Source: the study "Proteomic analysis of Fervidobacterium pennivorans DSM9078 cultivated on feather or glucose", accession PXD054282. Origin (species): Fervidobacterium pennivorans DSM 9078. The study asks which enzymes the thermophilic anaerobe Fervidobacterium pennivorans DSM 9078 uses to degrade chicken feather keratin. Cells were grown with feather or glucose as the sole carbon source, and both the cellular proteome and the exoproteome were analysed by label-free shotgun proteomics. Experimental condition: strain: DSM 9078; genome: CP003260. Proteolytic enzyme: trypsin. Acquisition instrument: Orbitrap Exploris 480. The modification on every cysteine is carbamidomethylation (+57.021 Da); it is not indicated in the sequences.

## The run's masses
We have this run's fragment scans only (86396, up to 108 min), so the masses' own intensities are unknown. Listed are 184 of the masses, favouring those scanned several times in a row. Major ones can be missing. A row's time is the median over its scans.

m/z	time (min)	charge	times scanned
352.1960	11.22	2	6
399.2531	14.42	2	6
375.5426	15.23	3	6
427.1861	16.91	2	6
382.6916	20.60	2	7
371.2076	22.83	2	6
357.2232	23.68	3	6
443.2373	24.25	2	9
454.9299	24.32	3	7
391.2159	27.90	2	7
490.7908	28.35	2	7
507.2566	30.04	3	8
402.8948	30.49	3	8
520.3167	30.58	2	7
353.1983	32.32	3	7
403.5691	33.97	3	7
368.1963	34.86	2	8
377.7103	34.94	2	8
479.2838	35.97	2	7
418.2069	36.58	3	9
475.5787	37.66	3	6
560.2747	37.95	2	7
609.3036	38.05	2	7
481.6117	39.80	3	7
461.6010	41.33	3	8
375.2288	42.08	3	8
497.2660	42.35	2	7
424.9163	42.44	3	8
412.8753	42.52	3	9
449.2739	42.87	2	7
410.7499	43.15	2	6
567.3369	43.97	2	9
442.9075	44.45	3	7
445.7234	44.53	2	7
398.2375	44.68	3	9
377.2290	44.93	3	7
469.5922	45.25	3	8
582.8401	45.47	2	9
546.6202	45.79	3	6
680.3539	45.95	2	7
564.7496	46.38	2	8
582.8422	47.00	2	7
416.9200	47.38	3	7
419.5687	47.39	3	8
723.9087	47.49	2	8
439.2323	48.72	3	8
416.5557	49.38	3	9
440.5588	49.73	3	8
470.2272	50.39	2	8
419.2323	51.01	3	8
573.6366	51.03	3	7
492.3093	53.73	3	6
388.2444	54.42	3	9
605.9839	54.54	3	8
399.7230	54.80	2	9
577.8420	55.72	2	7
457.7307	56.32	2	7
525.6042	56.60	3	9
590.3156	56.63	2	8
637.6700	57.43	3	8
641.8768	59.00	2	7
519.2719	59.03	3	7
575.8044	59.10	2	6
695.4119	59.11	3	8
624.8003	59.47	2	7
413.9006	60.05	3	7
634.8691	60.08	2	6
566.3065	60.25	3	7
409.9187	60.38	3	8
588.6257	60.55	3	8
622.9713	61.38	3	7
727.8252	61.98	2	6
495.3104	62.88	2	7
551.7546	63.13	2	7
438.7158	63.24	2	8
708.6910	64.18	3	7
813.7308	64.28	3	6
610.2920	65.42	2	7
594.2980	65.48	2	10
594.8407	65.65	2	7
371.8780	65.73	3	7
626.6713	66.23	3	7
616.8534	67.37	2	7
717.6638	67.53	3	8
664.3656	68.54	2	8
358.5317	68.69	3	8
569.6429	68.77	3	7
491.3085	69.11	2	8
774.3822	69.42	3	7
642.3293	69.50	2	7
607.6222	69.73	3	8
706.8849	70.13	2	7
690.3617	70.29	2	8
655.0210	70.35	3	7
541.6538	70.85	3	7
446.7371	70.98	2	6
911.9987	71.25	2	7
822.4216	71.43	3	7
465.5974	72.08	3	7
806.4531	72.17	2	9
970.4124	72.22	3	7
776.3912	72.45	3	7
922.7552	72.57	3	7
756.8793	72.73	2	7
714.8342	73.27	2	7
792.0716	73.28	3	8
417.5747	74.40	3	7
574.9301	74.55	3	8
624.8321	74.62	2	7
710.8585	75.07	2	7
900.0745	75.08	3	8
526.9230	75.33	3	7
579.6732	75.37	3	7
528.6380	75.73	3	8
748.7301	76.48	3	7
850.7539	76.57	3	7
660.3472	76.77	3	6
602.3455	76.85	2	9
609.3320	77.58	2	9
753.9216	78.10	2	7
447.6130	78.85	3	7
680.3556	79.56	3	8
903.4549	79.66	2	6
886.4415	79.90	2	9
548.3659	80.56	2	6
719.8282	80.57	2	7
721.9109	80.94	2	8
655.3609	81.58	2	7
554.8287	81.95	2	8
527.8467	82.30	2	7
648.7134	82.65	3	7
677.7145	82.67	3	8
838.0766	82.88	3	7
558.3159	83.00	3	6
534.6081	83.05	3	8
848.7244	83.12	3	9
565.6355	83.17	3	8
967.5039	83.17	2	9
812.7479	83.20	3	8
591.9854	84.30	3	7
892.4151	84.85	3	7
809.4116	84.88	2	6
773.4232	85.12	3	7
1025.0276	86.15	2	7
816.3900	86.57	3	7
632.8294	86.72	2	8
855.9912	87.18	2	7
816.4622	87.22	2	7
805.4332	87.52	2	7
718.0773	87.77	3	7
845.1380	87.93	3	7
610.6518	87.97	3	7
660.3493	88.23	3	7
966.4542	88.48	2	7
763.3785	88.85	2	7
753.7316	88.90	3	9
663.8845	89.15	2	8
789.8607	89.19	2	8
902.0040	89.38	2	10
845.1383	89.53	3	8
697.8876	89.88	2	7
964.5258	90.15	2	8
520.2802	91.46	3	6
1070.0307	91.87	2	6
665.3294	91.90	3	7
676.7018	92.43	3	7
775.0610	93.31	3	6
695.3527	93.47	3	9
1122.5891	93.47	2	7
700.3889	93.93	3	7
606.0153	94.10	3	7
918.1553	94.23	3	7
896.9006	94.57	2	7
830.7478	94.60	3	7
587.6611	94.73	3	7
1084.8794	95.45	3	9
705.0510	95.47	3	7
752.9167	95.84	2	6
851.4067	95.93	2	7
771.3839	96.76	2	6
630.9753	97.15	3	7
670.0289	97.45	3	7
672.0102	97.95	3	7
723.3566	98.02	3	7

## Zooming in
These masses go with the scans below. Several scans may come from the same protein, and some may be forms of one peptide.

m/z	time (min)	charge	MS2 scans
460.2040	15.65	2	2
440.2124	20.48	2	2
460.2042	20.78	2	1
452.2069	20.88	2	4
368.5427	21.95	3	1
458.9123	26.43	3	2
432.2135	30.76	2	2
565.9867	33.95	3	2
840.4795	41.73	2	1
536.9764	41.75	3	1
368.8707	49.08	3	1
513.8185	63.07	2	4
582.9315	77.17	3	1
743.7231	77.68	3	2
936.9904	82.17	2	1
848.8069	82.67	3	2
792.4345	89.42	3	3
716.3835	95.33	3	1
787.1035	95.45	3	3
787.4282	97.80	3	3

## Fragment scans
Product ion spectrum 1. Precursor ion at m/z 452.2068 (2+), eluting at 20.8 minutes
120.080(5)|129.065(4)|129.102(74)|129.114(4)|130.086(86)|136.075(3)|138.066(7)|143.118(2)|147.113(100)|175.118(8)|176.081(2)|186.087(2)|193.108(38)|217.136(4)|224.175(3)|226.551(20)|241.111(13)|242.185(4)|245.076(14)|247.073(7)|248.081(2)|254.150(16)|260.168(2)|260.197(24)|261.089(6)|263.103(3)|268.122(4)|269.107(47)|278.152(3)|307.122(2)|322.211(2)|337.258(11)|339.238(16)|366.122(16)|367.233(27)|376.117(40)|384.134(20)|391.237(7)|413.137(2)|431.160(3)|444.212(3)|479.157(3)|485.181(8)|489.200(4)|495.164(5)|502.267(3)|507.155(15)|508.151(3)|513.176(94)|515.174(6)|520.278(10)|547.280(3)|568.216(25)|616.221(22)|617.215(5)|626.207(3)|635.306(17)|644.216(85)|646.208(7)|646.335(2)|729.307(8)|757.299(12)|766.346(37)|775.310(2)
Proposed peptide: HMDEMIK, probability 99%
Protein: Dehydrogenase (Ferpe_2053, H9UF06)
Ion assignments: 147.113 y1 | 513.176 b4 | 130.086 y1-NH3 | 644.216 b5 | 129.102 y1-H2O | 269.107 b2 | 376.117 internal MDE | 766.346 y6 | 260.197 y2 | 616.221 a5 | 384.134 b3 | 635.306 y5 | 366.122 b3-H2O | 507.155 internal MDEM | 245.076 internal DE | 241.111 a2 | 757.299 b6 | 520.278 y4 | 729.307 a6 | 485.181 a4 | 391.237 y3 | 247.073 internal MD | 261.089 internal EM | 495.164 b4-H2O | 242.185 y2-H2O | 489.200 internal DEMI | 502.267 y4-H2O | 626.207 b5-H2O

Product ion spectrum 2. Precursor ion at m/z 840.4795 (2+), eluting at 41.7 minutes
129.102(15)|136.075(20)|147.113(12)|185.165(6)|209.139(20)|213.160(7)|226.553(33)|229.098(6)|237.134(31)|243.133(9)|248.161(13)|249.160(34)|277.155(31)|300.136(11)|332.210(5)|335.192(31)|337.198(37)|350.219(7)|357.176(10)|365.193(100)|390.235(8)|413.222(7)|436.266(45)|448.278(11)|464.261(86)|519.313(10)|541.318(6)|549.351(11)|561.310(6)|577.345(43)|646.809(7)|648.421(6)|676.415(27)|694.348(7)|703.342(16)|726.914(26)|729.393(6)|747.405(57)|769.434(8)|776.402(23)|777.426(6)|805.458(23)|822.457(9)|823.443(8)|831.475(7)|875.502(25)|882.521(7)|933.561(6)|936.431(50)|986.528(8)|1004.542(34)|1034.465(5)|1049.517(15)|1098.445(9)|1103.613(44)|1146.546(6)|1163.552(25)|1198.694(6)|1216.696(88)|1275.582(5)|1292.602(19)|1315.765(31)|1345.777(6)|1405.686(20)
Proposed peptide: AGVHVLVEKPMALSTK, probability 99%
Protein: Dehydrogenase (Ferpe_2053, H9UF06)
Ion assignments: 365.193 b4 | 1216.696 y11 | 464.261 b5 | 747.405 y7 | 436.266 a5 | 1103.613 y10 | 577.345 b6 | 337.198 a4 | 1004.542 y9 | 237.134 internal VH | 1315.765 y12 | 335.192 y3 | 676.415 b7 | 726.914 y13++ | 875.502 y8 | 805.458 b8 | 209.139 internal VH-CO | 129.102 y1-H2O | 248.161 y2 | 147.113 y1 | 300.136 internal PMA | 448.278 y4 | 549.351 a6 | 519.313 y5 | 986.528 y9-H2O | 213.160 internal VL | 413.222 internal PMAL | 831.475 precursor-H2O++ | 350.219 internal HVL | 1345.777 b13 | 1198.694 y11-H2O | 648.421 a7 | 185.165 internal VL-CO | 729.393 y7-H2O

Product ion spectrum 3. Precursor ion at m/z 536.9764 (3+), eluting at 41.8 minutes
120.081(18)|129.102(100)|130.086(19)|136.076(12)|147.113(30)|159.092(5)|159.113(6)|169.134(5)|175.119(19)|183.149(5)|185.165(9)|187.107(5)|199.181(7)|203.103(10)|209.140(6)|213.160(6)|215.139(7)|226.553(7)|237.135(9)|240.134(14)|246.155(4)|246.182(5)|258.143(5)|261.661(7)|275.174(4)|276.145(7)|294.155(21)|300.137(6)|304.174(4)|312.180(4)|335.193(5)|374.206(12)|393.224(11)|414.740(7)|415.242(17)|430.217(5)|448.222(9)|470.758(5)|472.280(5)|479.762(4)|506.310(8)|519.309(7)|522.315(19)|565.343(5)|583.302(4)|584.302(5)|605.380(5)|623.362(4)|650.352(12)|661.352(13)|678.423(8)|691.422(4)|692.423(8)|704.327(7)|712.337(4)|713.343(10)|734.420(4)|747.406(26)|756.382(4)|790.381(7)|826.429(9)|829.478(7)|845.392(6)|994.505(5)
Against scan 2, the neutral mass is about 71.04 Da lighter. Recurring here: scan 2's y1, y3, y5 and y7. Moved by the same mass: scan 2's b4 to 294.155 (b3 here), b5 to 393.224 (b4 here), b6 to 506.310 (b5 here), b7 to 605.380 (b6 here), b8 to 734.420 (b7 here).
Proposed peptide: GVHVLVEKPMALSTK, probability 99%
Protein: Dehydrogenase (Ferpe_2053, H9UF06)
Ion assignments: 129.102 a2 | 147.113 y1 | 747.406 y7 | 294.155 b3 | 130.086 y1-NH3 | 240.134 internal EK-H2O | 374.206 y7++ | 650.352 y6 | 393.224 b4 | 185.165 internal VL-CO | 237.135 internal VH | 506.310 b5 | 519.309 y5 | 276.145 b3-H2O | 209.140 internal VH-CO | 213.160 internal VL | 300.137 internal PMA | 335.193 y3 | 258.143 internal EK | 159.092 y3-H2O++ | 605.380 b6 | 734.420 b7

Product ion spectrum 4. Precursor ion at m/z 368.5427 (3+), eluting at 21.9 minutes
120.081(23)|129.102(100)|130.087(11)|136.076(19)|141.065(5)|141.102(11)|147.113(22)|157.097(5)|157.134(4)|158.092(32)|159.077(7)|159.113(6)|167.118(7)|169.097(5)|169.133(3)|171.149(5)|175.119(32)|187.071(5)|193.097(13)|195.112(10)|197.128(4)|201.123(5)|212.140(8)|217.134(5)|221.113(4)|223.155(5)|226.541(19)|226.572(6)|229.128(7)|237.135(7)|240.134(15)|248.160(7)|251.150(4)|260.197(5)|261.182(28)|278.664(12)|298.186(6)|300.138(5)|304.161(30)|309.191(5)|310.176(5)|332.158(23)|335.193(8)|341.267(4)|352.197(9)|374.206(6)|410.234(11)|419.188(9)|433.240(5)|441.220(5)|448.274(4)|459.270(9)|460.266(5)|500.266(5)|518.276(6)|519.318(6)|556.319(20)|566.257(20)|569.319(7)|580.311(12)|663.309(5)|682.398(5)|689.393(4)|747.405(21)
Compared with scan 3, the neutral mass is about 505.30 Da lighter. The peaks in common include that scan's y1, y3, y7 and y7++.
Proposed peptide: VEKPMALSTK, probability 90%
Protein: Dehydrogenase (Ferpe_2053, H9UF06)
Ion assignments: 129.102 y1-H2O | 147.113 y1 | 747.405 y7 | 130.087 y1-NH3 | 335.193 y3 | 248.160 y2 | 374.206 y7++ | 201.123 a2 | 448.274 y4

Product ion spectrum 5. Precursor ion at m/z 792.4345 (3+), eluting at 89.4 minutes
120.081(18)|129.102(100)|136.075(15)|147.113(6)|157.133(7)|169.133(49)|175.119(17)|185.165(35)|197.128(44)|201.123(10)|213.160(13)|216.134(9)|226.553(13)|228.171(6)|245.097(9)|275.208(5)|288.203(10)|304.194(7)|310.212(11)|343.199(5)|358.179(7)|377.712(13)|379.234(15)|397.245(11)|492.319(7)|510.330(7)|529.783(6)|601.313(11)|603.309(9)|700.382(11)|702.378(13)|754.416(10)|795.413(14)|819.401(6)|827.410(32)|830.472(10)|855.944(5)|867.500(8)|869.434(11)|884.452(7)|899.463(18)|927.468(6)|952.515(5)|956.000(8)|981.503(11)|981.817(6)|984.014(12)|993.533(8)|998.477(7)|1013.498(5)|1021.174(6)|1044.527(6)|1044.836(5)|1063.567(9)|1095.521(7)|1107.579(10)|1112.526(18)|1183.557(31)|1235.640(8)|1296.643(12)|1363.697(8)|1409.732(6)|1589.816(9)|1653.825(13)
Proposed peptide: IVPVISLPM[Oxidation]LLANESNTEYKK, probability 99%
Protein: Chemotaxis signal transduction protein (Ferpe_0478, H9UAS4)
Ion assignments: 129.102 y1-H2O | 185.165 a2 | 827.410 y14++ | 1183.557 y10 | 1112.526 y9 | 136.075 immonium Y | 795.413 y14-CH4SO++ | 1653.825 y14 | 213.160 b2 | 984.014 y17++ | 1296.643 y11 | 310.212 b3 | 869.434 y7 | 397.245 internal PVIS | 1589.816 y14-CH4SO | 358.179 internal LPM[Oxidation] | 510.330 internal PVISL | 998.477 y8 | 1409.732 y12 | 927.468 y16++ | 147.113 y1 | 275.208 y2

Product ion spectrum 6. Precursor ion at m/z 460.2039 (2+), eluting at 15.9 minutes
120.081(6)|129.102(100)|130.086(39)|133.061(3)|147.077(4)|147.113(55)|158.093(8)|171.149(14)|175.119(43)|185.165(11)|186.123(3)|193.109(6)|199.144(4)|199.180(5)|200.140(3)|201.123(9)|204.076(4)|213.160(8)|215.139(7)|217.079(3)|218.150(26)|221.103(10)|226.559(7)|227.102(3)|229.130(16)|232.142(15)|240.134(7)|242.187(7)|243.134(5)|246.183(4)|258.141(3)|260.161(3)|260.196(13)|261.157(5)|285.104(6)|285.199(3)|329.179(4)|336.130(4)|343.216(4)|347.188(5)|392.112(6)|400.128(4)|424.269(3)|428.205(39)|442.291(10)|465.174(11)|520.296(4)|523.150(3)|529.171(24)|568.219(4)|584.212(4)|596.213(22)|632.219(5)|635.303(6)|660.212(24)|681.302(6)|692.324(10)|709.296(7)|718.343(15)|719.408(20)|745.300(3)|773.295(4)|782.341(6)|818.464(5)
Compared with scan 1, the neutral mass is about 15.99 Da heavier. The peaks in common include scan 1's y1, y2 and y5. Shifted by that mass: scan 1's b2 to 285.104, b3 to 400.128, b4 to 529.171, b5 to 660.212, b6 to 773.295.
Proposed peptide: HM[Oxidation]DEMIK, probability 99%
Protein: Dehydrogenase (Ferpe_2053, H9UF06)
Ion assignments: 129.102 y1-H2O | 147.113 y1 | 428.205 precursor-CH4SO++ | 130.086 y1-NH3 | 529.171 b4 | 660.212 b5 | 596.213 b5-CH4SO | 718.343 y6-CH4SO | 260.196 y2 | 465.174 b4-CH4SO | 221.103 b2-CH4SO | 709.296 b6-CH4SO | 242.187 y2-H2O | 285.104 b2 | 782.341 y6 | 392.112 internal M[Oxidation]DE | 635.303 y5 | 632.219 a5 | 400.128 b3 | 773.295 b6 | 336.130 b3-CH4SO | 523.150 internal M[Oxidation]DEM | 745.300 a6

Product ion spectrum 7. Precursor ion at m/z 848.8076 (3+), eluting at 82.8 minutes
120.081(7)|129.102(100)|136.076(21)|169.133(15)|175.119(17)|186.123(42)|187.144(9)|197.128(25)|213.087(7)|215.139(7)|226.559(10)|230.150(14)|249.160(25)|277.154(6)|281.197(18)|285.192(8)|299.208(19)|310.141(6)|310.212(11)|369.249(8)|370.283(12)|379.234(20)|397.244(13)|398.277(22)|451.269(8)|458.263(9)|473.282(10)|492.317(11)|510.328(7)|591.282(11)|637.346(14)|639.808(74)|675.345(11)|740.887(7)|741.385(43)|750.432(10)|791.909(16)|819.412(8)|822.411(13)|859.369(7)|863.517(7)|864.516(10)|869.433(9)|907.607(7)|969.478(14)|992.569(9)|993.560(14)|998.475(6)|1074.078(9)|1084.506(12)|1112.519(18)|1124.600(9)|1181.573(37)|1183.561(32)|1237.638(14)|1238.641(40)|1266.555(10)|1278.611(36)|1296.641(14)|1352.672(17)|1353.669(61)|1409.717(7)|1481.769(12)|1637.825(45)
Relative to scan 5, this peptide measures about 169.12 Da heavier. The peaks in common include scan 5's y7, y8, y9, y10, y11 and y12.
Proposed peptide: GKIVPVISLPMLLANESNTEYKK, probability 90%
Protein: Chemotaxis signal transduction protein (Ferpe_0478, H9UAS4)
Ion assignments: 129.102 y1-H2O | 639.808 y11-H2O++ | 1637.825 y14 | 186.123 b2 | 1278.611 y11-H2O | 1183.561 y10 | 398.277 b4 | 136.076 immonium Y | 299.208 b3 | 281.197 b3-H2O | 1112.519 y9 | 1296.641 y11 | 397.244 internal PVIS | 370.283 a4 | 310.212 internal IVP | 869.433 y7 | 1074.078 y19++ | 819.412 y14++ | 510.328 internal PVISL | 1409.717 y12 | 907.607 b9 | 998.475 y8
Looks chimeric with: YIGSGKWDGNGMPPDFFSDINAR [z=3] - 175.119 y1 | 277.154 b2 | 473.282 y4 | 675.345 y6 | 822.411 y7 | 969.478 y8 | 1084.506 y9 | 1266.555 b12

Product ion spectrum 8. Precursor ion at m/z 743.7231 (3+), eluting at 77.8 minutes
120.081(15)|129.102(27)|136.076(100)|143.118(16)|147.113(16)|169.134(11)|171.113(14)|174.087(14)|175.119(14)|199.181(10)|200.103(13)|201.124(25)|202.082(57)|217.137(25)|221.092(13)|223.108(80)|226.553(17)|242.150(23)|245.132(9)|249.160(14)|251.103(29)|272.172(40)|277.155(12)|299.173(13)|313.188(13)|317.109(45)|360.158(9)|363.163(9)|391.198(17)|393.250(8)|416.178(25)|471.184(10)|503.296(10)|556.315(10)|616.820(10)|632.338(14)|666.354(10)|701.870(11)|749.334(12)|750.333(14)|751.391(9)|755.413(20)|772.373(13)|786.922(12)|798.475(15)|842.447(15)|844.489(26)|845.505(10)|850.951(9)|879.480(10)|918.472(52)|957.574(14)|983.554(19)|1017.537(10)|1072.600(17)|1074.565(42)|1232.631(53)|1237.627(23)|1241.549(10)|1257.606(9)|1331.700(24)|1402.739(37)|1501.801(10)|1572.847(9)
Proposed peptide: NSDVIQAVAVCDIVIEKAER, probability 99%
Protein: Dehydrogenase (Ferpe_2053, H9UF06)
Ion assignments: 202.082 b2 | 1232.631 y10 | 317.109 b3 | 1402.739 y12 | 844.489 y7 | 416.178 b4 | 1331.700 y11 | 242.150 internal AVA | 1072.600 y9 | 842.447 y15-NH3++ | 174.087 a2 | 957.574 y8 | 175.119 y1 | 632.338 y5 | 299.173 internal QAV | 313.188 internal IQA | 786.922 y14++ | 701.870 y12++ | 1501.801 y13 | 503.296 y4 | 616.820 y10++ | 666.354 y11++ | 1572.847 y14 | 850.951 y15++
Looks chimeric with: SYYGVYAQYFVK [z=2] - 147.113 y1 | 251.103 b2 | 393.250 y3 | 556.315 y4 | 755.413 y6 | 918.472 y7 | 1017.537 y8 | 1074.565 y9 | 1237.627 y10

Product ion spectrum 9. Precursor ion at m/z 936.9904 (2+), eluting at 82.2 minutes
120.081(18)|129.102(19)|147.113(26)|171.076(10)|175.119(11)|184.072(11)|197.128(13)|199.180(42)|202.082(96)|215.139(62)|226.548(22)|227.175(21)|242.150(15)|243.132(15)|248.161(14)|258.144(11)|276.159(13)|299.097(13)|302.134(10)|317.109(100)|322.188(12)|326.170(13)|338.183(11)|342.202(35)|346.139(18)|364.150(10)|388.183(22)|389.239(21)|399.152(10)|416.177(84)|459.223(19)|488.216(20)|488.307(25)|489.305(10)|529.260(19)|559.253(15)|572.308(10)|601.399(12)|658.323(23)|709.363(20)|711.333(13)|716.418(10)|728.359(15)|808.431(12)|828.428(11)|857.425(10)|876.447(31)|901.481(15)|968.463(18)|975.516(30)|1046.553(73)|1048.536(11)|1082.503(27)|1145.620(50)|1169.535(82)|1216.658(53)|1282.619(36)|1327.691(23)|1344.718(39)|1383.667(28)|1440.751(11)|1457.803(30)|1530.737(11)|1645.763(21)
Relative to scan 8, this peptide measures about 356.18 Da lighter. Recurring here: scan 8's b2, b3 and b4. Shifted by that mass: that scan's y4 to 147.113 (y1 here), y7 to 488.307 (y4 here), y9 to 716.418 (y6 here), y10 to 876.447 (y7 here), y11 to 975.516 (y8 here).
Proposed peptide: NSDVIQAVAVCDIVIEK, probability 99%
Protein: Dehydrogenase (Ferpe_2053, H9UF06)
Ion assignments: 317.109 b3 | 202.082 b2 | 416.177 b4 | 1046.553 y9 | 215.139 internal IE-CO | 1216.658 y11 | 1145.620 y10 | 1344.718 y12 | 876.447 y7 | 1457.803 y13 | 975.516 y8 | 147.113 y1 | 488.307 y4 | 1327.691 y12-NH3 | 388.183 a4 | 389.239 y3 | 488.216 internal VCDI | 529.260 b5 | 129.102 y1-H2O | 242.150 internal IQ | 728.359 b7 | 243.132 internal IE | 711.333 b7-NH3 | 299.097 b3-H2O | 258.144 y2-H2O | 184.072 b2-H2O | 399.152 b4-NH3 | 302.134 internal SDV | 716.418 y6
Looks chimeric with: IIDFTLSNCVNSGIYR [z=2] - 175.119 y1 | 227.175 b2 | 338.183 y2 | 342.202 b3 | 709.363 y6 | 808.431 y7 | 968.463 y8 | 1082.503 y9 | 1169.535 y10 | 1282.619 y11 | 1383.667 y12 | 1530.737 y13 | 1645.763 y14

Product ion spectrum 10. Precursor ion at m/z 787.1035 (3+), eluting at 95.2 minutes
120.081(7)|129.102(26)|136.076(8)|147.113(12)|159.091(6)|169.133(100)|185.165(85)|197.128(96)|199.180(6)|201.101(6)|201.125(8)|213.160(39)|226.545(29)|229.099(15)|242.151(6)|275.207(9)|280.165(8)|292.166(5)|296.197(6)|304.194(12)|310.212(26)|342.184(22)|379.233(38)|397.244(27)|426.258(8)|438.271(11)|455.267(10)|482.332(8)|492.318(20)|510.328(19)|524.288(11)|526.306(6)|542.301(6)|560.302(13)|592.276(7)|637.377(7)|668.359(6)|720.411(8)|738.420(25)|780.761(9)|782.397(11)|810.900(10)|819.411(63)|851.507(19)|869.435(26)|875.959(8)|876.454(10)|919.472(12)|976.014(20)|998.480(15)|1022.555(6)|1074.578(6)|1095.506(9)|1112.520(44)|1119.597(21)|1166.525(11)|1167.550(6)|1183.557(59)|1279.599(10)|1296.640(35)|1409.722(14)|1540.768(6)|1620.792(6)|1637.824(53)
Against scan 5, the neutral mass is about 15.99 Da lighter. Shared peaks include that scan's y1, y2, y7, y8, y9, y10, y11 and y12. Moved by the same mass, divided by the ion's charge: scan 5's y14 to 1637.824, y14++ to 819.411, y16++ to 919.472, y17++ to 976.014.
Proposed peptide: IVPVISLPMLLANESNTEYKK, probability 99%
Protein: Chemotaxis signal transduction protein (Ferpe_0478, H9UAS4)
Ion assignments: 169.133 internal VP-CO | 197.128 internal VP | 185.165 a2 | 819.411 y14++ | 1183.557 y10 | 1637.824 y14 | 1112.520 y9 | 213.160 b2 | 1296.640 y11 | 397.244 internal PVIS | 869.435 y7 | 129.102 y1-H2O | 310.212 b3 | 342.184 internal LPM | 976.014 y17++ | 510.328 internal PVISL | 998.480 y8 | 229.099 internal PM | 1409.722 y12 | 147.113 y1 | 919.472 y16++ | 1166.525 y10-NH3 | 438.271 y3 | 782.397 y6 | 455.267 internal LPML | 876.454 y15++ 13C | 810.900 y14-NH3++ | 275.207 y2 | 875.959 y15++ | 201.125 internal IS | 136.076 immonium Y | 592.276 y10++ | 668.359 y5 | 296.197 internal VPV | 1540.768 y13 | 526.306 internal PMLLA | 1620.792 y14-NH3 | 292.166 internal YK

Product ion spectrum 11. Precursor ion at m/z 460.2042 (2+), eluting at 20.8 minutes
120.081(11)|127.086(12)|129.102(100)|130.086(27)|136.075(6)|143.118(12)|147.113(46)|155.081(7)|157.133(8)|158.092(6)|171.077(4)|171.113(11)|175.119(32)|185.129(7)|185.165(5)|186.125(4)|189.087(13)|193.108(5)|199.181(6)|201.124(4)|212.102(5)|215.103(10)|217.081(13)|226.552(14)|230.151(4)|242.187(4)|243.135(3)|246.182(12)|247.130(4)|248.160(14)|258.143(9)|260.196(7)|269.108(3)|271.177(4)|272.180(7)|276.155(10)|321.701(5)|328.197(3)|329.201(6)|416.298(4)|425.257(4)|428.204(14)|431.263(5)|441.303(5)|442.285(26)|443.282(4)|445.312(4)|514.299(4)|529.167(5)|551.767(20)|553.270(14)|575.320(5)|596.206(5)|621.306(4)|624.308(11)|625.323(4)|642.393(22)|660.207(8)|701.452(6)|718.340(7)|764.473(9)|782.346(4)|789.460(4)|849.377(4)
Same precursor as scan 6, but 5 min later. Shared peaks include that scan's b4, b5, y1, y2 and y6.
Proposed peptide: HM[Oxidation]DEMIK, probability 60%; else HMDEM[Oxidation]IK, probability 30%
Protein: Dehydrogenase (Ferpe_2053, H9UF06)
Ion assignments (best match): 129.102 y1-H2O | 147.113 y1 | 130.086 y1-NH3 | 428.204 precursor-CH4SO++ | 660.207 b5 | 718.340 y6-CH4SO | 260.196 y2 | 529.167 b4 | 782.346 y6 | 242.187 y2-H2O

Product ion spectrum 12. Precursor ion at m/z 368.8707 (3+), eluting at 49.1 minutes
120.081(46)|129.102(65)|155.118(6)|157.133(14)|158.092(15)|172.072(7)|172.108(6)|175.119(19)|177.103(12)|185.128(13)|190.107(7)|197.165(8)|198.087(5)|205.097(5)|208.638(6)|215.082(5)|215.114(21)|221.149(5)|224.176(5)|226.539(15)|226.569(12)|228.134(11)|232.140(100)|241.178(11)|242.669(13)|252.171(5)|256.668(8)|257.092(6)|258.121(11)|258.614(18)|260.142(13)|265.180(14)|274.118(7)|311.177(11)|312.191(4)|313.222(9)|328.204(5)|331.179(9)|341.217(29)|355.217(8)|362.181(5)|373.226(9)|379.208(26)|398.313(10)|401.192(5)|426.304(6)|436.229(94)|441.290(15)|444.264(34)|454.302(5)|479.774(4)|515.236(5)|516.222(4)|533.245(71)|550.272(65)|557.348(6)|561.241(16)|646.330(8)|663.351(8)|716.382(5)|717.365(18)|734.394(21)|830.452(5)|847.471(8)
Proposed peptide: LKMALVGCGR, probability 60%; else something unlisted, probability 40%
Protein: Dehydrogenase (Ferpe_2053, H9UF06), if the peptide is right
Ion assignments: 232.140 y2 | 444.264 b4 | 341.217 internal ALVG | 215.114 y2-NH3 | 175.119 y1 | 158.092 y1-NH3 | 373.226 b3 | 331.179 y6++ | 355.217 b3-H2O | 557.348 b5 | 224.176 b2-H2O
Looks chimeric with: MKIAINGFGR [z=3] - 260.142 b2 | 379.208 y3 | 436.229 y4 | 550.272 y5 | 734.394 y7

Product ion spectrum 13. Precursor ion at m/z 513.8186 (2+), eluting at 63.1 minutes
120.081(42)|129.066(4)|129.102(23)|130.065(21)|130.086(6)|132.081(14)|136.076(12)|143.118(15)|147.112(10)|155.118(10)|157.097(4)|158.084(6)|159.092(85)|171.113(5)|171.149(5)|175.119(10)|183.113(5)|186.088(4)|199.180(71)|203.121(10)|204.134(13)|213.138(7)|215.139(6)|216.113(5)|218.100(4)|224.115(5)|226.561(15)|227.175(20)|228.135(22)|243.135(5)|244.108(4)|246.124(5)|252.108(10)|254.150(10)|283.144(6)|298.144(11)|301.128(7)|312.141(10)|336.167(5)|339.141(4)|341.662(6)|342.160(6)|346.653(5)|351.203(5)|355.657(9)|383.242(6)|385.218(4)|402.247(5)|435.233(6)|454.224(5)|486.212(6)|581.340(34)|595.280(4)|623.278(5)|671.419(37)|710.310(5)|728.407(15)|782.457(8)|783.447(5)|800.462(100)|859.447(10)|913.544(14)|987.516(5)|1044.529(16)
Proposed peptide: IIEGVINLR, probability 99%
Protein: Chemotaxis signal transduction protein (Ferpe_0478, H9UAS4)
Ion assignments: 800.462 y7 | 199.180 a2 | 671.419 y6 | 227.175 b2 | 913.544 y8 | 175.119 y1 | 782.457 y7-H2O | 402.247 y3 | 385.218 y3-NH3

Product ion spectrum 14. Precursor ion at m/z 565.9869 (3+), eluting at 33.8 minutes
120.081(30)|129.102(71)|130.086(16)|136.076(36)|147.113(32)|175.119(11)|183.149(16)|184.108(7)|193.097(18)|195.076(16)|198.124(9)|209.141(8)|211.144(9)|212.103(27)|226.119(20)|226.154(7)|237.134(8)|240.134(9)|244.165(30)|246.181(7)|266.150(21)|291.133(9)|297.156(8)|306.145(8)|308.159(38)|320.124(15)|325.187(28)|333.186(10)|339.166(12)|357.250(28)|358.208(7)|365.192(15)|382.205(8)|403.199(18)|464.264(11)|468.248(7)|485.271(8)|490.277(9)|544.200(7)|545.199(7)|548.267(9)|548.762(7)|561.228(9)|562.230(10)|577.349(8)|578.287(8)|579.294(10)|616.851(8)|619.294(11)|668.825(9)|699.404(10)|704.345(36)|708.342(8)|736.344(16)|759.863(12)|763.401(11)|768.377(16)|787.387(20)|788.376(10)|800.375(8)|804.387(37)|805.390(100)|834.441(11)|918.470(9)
Compared with scan 2, the neutral mass is about 15.99 Da heavier. The peaks in common include scan 2's b4, b5, b6 and y1. Moved by the same mass: that scan's y7 to 763.401.
Proposed peptide: AGVHVLVEKPM[Oxidation]ALSTK, probability 90%
Protein: Dehydrogenase (Ferpe_2053, H9UF06)
Ion assignments: 129.102 y1-H2O | 147.113 y1 | 130.086 y1-NH3 | 365.192 b4 | 763.401 y7 | 464.264 b5 | 699.404 y7-CH4SO | 490.277 y13+++ | 382.205 y7++ | 616.851 y11++ | 577.349 b6

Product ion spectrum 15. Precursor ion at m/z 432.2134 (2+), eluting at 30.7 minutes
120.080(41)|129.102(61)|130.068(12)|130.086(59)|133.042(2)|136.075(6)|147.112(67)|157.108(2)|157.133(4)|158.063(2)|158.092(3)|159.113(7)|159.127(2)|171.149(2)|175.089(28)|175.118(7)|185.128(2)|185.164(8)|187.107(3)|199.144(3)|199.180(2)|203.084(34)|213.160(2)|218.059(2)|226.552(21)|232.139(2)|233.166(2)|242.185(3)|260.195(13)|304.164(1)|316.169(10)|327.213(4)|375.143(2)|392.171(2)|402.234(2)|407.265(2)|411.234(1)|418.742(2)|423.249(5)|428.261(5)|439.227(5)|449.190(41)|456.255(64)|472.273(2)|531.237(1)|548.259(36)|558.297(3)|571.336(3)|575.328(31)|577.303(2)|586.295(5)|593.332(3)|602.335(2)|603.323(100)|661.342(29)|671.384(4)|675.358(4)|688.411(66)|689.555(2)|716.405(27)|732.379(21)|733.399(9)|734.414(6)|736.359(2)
Proposed peptide: MALVGCGR, probability 99%
Protein: Dehydrogenase (Ferpe_2053, H9UF06)
Ion assignments: 449.190 y4 | 548.259 y5 | 203.084 b2 | 661.342 y6 | 175.089 a2 | 732.379 y7 | 316.169 b3 | 175.118 y1 | 158.092 y1-NH3 | 133.042 immonium C(cam) | 157.108 y1-H2O | 392.171 y3 | 232.139 y2 | 375.143 y3-NH3 | 531.237 y5-NH3

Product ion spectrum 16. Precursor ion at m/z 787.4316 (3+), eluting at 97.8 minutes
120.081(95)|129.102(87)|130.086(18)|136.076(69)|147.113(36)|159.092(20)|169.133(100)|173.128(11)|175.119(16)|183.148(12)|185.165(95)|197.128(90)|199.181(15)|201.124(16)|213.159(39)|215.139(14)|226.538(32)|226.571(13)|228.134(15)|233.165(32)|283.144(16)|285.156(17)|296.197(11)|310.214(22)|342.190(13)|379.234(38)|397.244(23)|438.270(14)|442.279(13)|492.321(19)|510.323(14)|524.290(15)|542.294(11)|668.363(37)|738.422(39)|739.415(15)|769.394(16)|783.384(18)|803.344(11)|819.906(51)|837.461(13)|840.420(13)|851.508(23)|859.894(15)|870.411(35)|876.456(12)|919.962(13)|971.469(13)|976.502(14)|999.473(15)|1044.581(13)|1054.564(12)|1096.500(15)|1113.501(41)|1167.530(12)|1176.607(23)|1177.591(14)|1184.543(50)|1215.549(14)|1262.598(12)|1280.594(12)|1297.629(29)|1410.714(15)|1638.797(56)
Relative to scan 10, the neutral mass is about 0.98 Da heavier. The peaks in common include scan 10's b2, b3, y1, y3 and y5. Shifted by that mass: that scan's y6 to 783.384, y7 to 870.411, y8 to 999.473, y9 to 1113.501, y10 to 1184.543.
Proposed peptide: IVPVISLPMLLANESN[Deamidated]TEYKK, probability 99%
Protein: Chemotaxis signal transduction protein (Ferpe_0478, H9UAS4)
Ion assignments: 169.133 internal VP-CO | 185.165 a2 | 197.128 internal VP | 129.102 y1-H2O | 136.076 immonium Y | 1638.797 y14 | 819.906 y14++ | 1184.543 y10 | 1113.501 y9 | 213.159 b2 | 668.363 y5 | 147.113 y1 | 870.411 y7 | 1297.629 y11 | 397.244 internal PVIS | 310.214 b3 | 783.384 y6 | 130.086 y1-NH3 | 201.124 internal IS | 999.473 y8 | 1410.714 y12 | 1096.500 y9-NH3 | 976.502 y17++ | 438.270 y3 | 919.962 y16++ | 1280.594 y11-NH3 | 876.456 y15++ | 1167.530 y10-NH3 | 173.128 internal IS-CO | 296.197 internal VPV

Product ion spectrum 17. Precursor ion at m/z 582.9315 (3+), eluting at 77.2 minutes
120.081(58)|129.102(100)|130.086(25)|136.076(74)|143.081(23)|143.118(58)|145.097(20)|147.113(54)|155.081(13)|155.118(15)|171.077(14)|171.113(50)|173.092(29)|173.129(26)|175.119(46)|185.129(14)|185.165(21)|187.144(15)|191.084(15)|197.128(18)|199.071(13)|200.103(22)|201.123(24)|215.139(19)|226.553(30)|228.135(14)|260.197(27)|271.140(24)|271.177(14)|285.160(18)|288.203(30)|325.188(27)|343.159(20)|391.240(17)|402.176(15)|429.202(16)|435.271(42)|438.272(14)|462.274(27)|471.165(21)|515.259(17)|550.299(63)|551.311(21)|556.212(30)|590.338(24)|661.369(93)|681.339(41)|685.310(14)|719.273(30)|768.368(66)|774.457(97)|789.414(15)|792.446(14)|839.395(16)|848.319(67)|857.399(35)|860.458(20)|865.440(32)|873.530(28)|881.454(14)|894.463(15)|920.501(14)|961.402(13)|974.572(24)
Proposed peptide: ESGYHYEISMDFLR, probability 99%
Protein: Dehydrogenase (Ferpe_2053, H9UF06)
Ion assignments: 136.076 immonium Y | 848.319 b7-H2O | 768.368 y6 | 550.299 y4 | 120.081 immonium F | 175.119 y1 | 435.271 y3 | 681.339 y5 | 556.212 b5-H2O | 288.203 y2 | 719.273 b6-H2O | 881.454 y7 | 271.177 y2-NH3 | 199.071 b2-H2O | 961.402 b8-H2O

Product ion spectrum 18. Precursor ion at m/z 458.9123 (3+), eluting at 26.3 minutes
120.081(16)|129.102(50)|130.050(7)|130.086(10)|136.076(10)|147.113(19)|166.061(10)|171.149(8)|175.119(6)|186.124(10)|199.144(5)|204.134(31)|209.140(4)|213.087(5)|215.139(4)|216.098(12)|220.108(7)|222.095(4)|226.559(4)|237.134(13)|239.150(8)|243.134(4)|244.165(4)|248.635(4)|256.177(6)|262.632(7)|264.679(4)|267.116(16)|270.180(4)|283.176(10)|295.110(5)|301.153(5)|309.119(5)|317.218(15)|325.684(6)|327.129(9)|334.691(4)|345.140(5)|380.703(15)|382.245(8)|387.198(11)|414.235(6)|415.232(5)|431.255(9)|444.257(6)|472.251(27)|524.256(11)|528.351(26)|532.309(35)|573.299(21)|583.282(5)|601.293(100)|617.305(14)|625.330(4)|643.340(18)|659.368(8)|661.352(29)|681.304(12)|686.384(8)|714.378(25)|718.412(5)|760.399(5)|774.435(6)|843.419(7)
Proposed peptide: VRSEELETNLGK, probability 99%
Protein: Chemotaxis signal transduction protein (Ferpe_0478, H9UAS4)
Ion assignments: 601.293 b5 | 129.102 y1-H2O | 532.309 y5 | 204.134 y2 | 661.352 y6 | 472.251 b4 | 714.378 b6 | 573.299 a5 | 147.113 y1 | 643.340 y6-H2O | 120.081 b2-NH3++ | 317.218 y3 | 216.098 internal TN | 130.086 y1-NH3 | 186.124 y2-H2O | 327.129 internal ETN-H2O | 239.150 b2-NH3 | 686.384 a6 | 843.419 b7 | 256.177 b2 | 444.257 a4 | 774.435 y7 | 414.235 y4-NH3 | 345.140 internal ETN | 301.153 b5++ | 583.282 b5-H2O | 215.139 internal EL-CO | 243.134 internal EL

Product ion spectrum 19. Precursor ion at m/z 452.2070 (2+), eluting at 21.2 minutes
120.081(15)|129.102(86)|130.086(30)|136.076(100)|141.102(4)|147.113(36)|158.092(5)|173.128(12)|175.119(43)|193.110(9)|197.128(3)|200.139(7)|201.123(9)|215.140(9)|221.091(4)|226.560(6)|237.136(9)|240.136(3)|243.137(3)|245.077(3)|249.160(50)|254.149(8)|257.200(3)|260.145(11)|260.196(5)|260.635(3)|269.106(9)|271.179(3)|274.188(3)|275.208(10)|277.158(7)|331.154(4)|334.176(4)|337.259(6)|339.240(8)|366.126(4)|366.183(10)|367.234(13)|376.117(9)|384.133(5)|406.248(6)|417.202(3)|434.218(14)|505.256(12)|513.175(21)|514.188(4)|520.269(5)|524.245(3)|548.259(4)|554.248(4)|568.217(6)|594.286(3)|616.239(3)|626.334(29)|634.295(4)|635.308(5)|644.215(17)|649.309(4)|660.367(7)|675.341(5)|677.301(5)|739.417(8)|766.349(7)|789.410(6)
The same precursor as scan 1 and at about the same time. Recurring here: that scan's b2, b3, b4, b5, y1, y2, y5 and y6.
Proposed peptide: HMDEMIK, probability 99%
Protein: Dehydrogenase (Ferpe_2053, H9UF06)
Ion assignments: 129.102 y1-H2O | 147.113 y1 | 130.086 y1-NH3 | 513.175 b4 | 644.215 b5 | 269.106 b2 | 766.349 y6 | 384.133 b3 | 635.308 y5 | 260.196 y2 | 366.126 b3-H2O
Looks chimeric with: VHEIDQEACVR [z=3] - 175.119 y1 | 237.136 b2 | 274.188 y2 | 434.218 y3 | 505.256 y4 | 594.286 b5 | 634.295 y5

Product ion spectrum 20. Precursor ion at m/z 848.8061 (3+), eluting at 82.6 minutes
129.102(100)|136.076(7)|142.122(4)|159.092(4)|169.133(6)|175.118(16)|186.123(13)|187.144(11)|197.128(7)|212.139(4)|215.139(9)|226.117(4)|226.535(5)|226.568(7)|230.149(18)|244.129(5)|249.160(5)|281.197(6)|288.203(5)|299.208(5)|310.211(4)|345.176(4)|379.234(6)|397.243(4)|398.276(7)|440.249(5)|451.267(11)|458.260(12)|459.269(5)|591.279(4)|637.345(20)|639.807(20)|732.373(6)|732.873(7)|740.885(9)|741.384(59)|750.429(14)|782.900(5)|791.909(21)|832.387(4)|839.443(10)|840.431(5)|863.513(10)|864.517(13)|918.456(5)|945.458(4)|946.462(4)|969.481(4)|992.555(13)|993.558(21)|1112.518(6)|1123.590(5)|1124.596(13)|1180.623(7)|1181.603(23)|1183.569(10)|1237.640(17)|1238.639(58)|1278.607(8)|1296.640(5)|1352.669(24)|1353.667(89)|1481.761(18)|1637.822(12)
The same precursor as scan 7 and at about the same time. Recurring here: scan 7's b2, b3, b4, y9, y10, y11 and y14.
Proposed peptide: GKIVPVISLPMLLANESNTEYKK, probability 90%
Protein: Chemotaxis signal transduction protein (Ferpe_0478, H9UAS4)
Ion assignments: 129.102 y1-H2O | 186.123 b2 | 1637.822 y14 | 1183.569 y10 | 398.276 b4 | 136.076 immonium Y | 281.197 b3-H2O | 1112.518 y9 | 299.208 b3 | 1296.640 y11

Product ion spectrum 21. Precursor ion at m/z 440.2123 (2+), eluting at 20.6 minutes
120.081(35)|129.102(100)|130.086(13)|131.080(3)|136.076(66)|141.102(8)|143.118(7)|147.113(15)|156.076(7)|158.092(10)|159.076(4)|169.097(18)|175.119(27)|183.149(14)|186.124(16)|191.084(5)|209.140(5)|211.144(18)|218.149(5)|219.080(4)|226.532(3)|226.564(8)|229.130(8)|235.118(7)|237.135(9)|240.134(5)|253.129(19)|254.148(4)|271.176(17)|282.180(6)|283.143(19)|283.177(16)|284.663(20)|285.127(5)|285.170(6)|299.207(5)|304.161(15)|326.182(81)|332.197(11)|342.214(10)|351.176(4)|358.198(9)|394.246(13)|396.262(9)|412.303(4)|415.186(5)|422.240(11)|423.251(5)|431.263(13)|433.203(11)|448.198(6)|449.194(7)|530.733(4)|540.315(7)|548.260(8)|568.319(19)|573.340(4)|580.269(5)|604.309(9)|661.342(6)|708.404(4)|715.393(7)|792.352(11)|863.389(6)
Compared with scan 15, this peptide measures about 16.00 Da heavier. The peaks in common include scan 15's y1, y4, y5 and y6. Moved by the same mass: that scan's b2 to 219.080.
Proposed peptide: M[Oxidation]ALVGCGR, probability 90%
Protein: Dehydrogenase (Ferpe_2053, H9UF06)
Ion assignments: 175.119 y1 | 158.092 y1-NH3 | 548.260 y5 | 449.194 y4 | 661.342 y6 | 191.084 a2 | 219.080 b2
Looks chimeric with: YFHVNAK [z=2] - 147.113 y1 | 218.149 y2 | 431.263 y4 | 448.198 b3 | 568.319 y5 | 715.393 y6

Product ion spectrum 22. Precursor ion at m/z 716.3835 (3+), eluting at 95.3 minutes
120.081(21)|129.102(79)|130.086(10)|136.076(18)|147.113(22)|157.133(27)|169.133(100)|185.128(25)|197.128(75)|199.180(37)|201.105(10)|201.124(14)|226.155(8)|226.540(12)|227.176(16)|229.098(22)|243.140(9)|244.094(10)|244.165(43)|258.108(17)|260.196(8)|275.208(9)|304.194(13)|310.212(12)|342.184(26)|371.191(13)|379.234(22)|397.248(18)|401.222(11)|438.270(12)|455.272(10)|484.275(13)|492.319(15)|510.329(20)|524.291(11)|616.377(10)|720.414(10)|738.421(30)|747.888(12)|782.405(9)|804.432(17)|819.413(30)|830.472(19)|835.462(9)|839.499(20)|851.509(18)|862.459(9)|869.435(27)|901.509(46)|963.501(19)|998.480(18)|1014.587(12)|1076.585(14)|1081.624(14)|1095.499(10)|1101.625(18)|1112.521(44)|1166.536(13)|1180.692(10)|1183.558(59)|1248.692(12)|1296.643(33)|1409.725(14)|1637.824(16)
Against scan 10, this peptide measures about 212.16 Da lighter. Recurring here: that scan's y7, y8, y9, y10, y11, y12, y14 and y14++.
Proposed peptide: PVISLPMLLANESNTEYKK, probability 99%
Protein: Chemotaxis signal transduction protein (Ferpe_0478, H9UAS4)
Ion assignments: 169.133 a2 | 129.102 y1-H2O | 197.128 b2 | 1183.558 y10 | 1112.521 y9 | 199.180 internal LL-CO | 1296.643 y11 | 819.413 y14++ | 738.421 b7 | 869.435 y7 | 157.133 internal LA-CO | 342.184 internal LPM | 185.128 internal LA | 229.098 internal PM | 147.113 y1 | 379.234 b4-H2O | 510.329 b5 | 998.480 y8 | 397.248 b4 | 851.509 b8 | 136.076 immonium Y | 227.176 internal LL | 1637.824 y14 | 492.319 b5-H2O | 1409.725 y12 | 201.124 internal IS | 1166.536 y10-NH3 | 310.212 b3 | 438.270 y3 | 244.094 internal NE | 455.272 internal LPML | 201.105 internal PM-CO | 130.086 y1-NH3 | 720.414 b7-H2O | 1095.499 y9-NH3 | 275.208 y2 | 782.405 y6

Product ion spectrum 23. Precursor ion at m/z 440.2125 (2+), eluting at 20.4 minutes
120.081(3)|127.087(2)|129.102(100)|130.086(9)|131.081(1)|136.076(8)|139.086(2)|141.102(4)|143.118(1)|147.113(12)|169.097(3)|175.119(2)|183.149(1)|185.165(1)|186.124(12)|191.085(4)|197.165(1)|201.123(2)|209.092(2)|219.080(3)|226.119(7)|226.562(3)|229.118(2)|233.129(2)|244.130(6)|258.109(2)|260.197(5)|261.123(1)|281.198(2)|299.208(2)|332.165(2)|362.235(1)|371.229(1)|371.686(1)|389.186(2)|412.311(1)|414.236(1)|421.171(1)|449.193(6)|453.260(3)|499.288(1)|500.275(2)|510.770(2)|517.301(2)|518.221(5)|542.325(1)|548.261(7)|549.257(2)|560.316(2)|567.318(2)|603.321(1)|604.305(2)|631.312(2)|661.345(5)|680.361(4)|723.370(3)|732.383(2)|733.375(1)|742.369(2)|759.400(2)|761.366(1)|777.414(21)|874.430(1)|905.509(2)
The same precursor as scan 21 and at about the same time. Recurring here: scan 21's b2, y1, y4, y5 and y6.
Proposed peptide: M[Oxidation]ALVGCGR, probability 90%
Protein: Dehydrogenase (Ferpe_2053, H9UF06)
Ion assignments: 548.261 y5 | 449.193 y4 | 661.345 y6 | 191.085 a2 | 219.080 b2 | 332.165 b3 | 175.119 y1 | 732.383 y7
Looks chimeric with: GKIDKPYQELK [z=3] - 147.113 y1 | 186.124 b2 | 260.197 y2 | 299.208 b3 | 414.236 b4 | 517.301 y4 | 680.361 y5 | 777.414 y6 | 905.509 y7

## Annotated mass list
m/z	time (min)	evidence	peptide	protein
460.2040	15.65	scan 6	HM[Oxidation]DEMIK	Dehydrogenase (H9UF06)
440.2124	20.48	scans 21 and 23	M[Oxidation]ALVGCGR	Dehydrogenase (H9UF06)
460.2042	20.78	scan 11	HM[Oxidation]DEMIK (site uncertain)	Dehydrogenase (H9UF06)
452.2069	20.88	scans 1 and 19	HMDEMIK	Dehydrogenase (H9UF06)
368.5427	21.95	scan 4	VEKPMALSTK	Dehydrogenase (H9UF06)
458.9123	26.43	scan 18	VRSEELETNLGK	Chemotaxis signal transduction protein (H9UAS4)
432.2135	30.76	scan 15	MALVGCGR	Dehydrogenase (H9UF06)
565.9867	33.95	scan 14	AGVHVLVEKPM[Oxidation]ALSTK	Dehydrogenase (H9UF06)
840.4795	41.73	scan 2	AGVHVLVEKPMALSTK	Dehydrogenase (H9UF06)
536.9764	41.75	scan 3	GVHVLVEKPMALSTK	Dehydrogenase (H9UF06)
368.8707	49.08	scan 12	LKMALVGCGR (uncertain)	Dehydrogenase (H9UF06), if the peptide is right
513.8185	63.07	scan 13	IIEGVINLR	Chemotaxis signal transduction protein (H9UAS4)
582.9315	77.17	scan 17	ESGYHYEISMDFLR	Dehydrogenase (H9UF06)
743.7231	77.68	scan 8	NSDVIQAVAVCDIVIEKAER	Dehydrogenase (H9UF06)
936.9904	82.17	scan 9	NSDVIQAVAVCDIVIEK	Dehydrogenase (H9UF06)
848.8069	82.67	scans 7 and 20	GKIVPVISLPMLLANESNTEYKK	Chemotaxis signal transduction protein (H9UAS4)
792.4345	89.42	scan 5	IVPVISLPM[Oxidation]LLANESNTEYKK	Chemotaxis signal transduction protein (H9UAS4)
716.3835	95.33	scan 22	PVISLPMLLANESNTEYKK	Chemotaxis signal transduction protein (H9UAS4)
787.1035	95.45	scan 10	IVPVISLPMLLANESNTEYKK	Chemotaxis signal transduction protein (H9UAS4)
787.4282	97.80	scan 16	IVPVISLPMLLANESN[Deamidated]TEYKK	Chemotaxis signal transduction protein (H9UAS4)

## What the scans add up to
- Scans 1, 2, 3, 4, 6, 8, 9, 11, 14, 15, 17, 19, 21 and 23: 8 peptides of Dehydrogenase (Ferpe_2053, H9UF06). These scans cover residues 8-15, 28-47 and 83-119 of its 368 residues. Scan 12 may belong here too.
- Scans 5, 7, 10, 13, 16, 18, 20 and 22: 5 peptides of Chemotaxis signal transduction protein (Ferpe_0478, H9UAS4). These scans cover residues 53-84 and 108-119 of its 156 residues.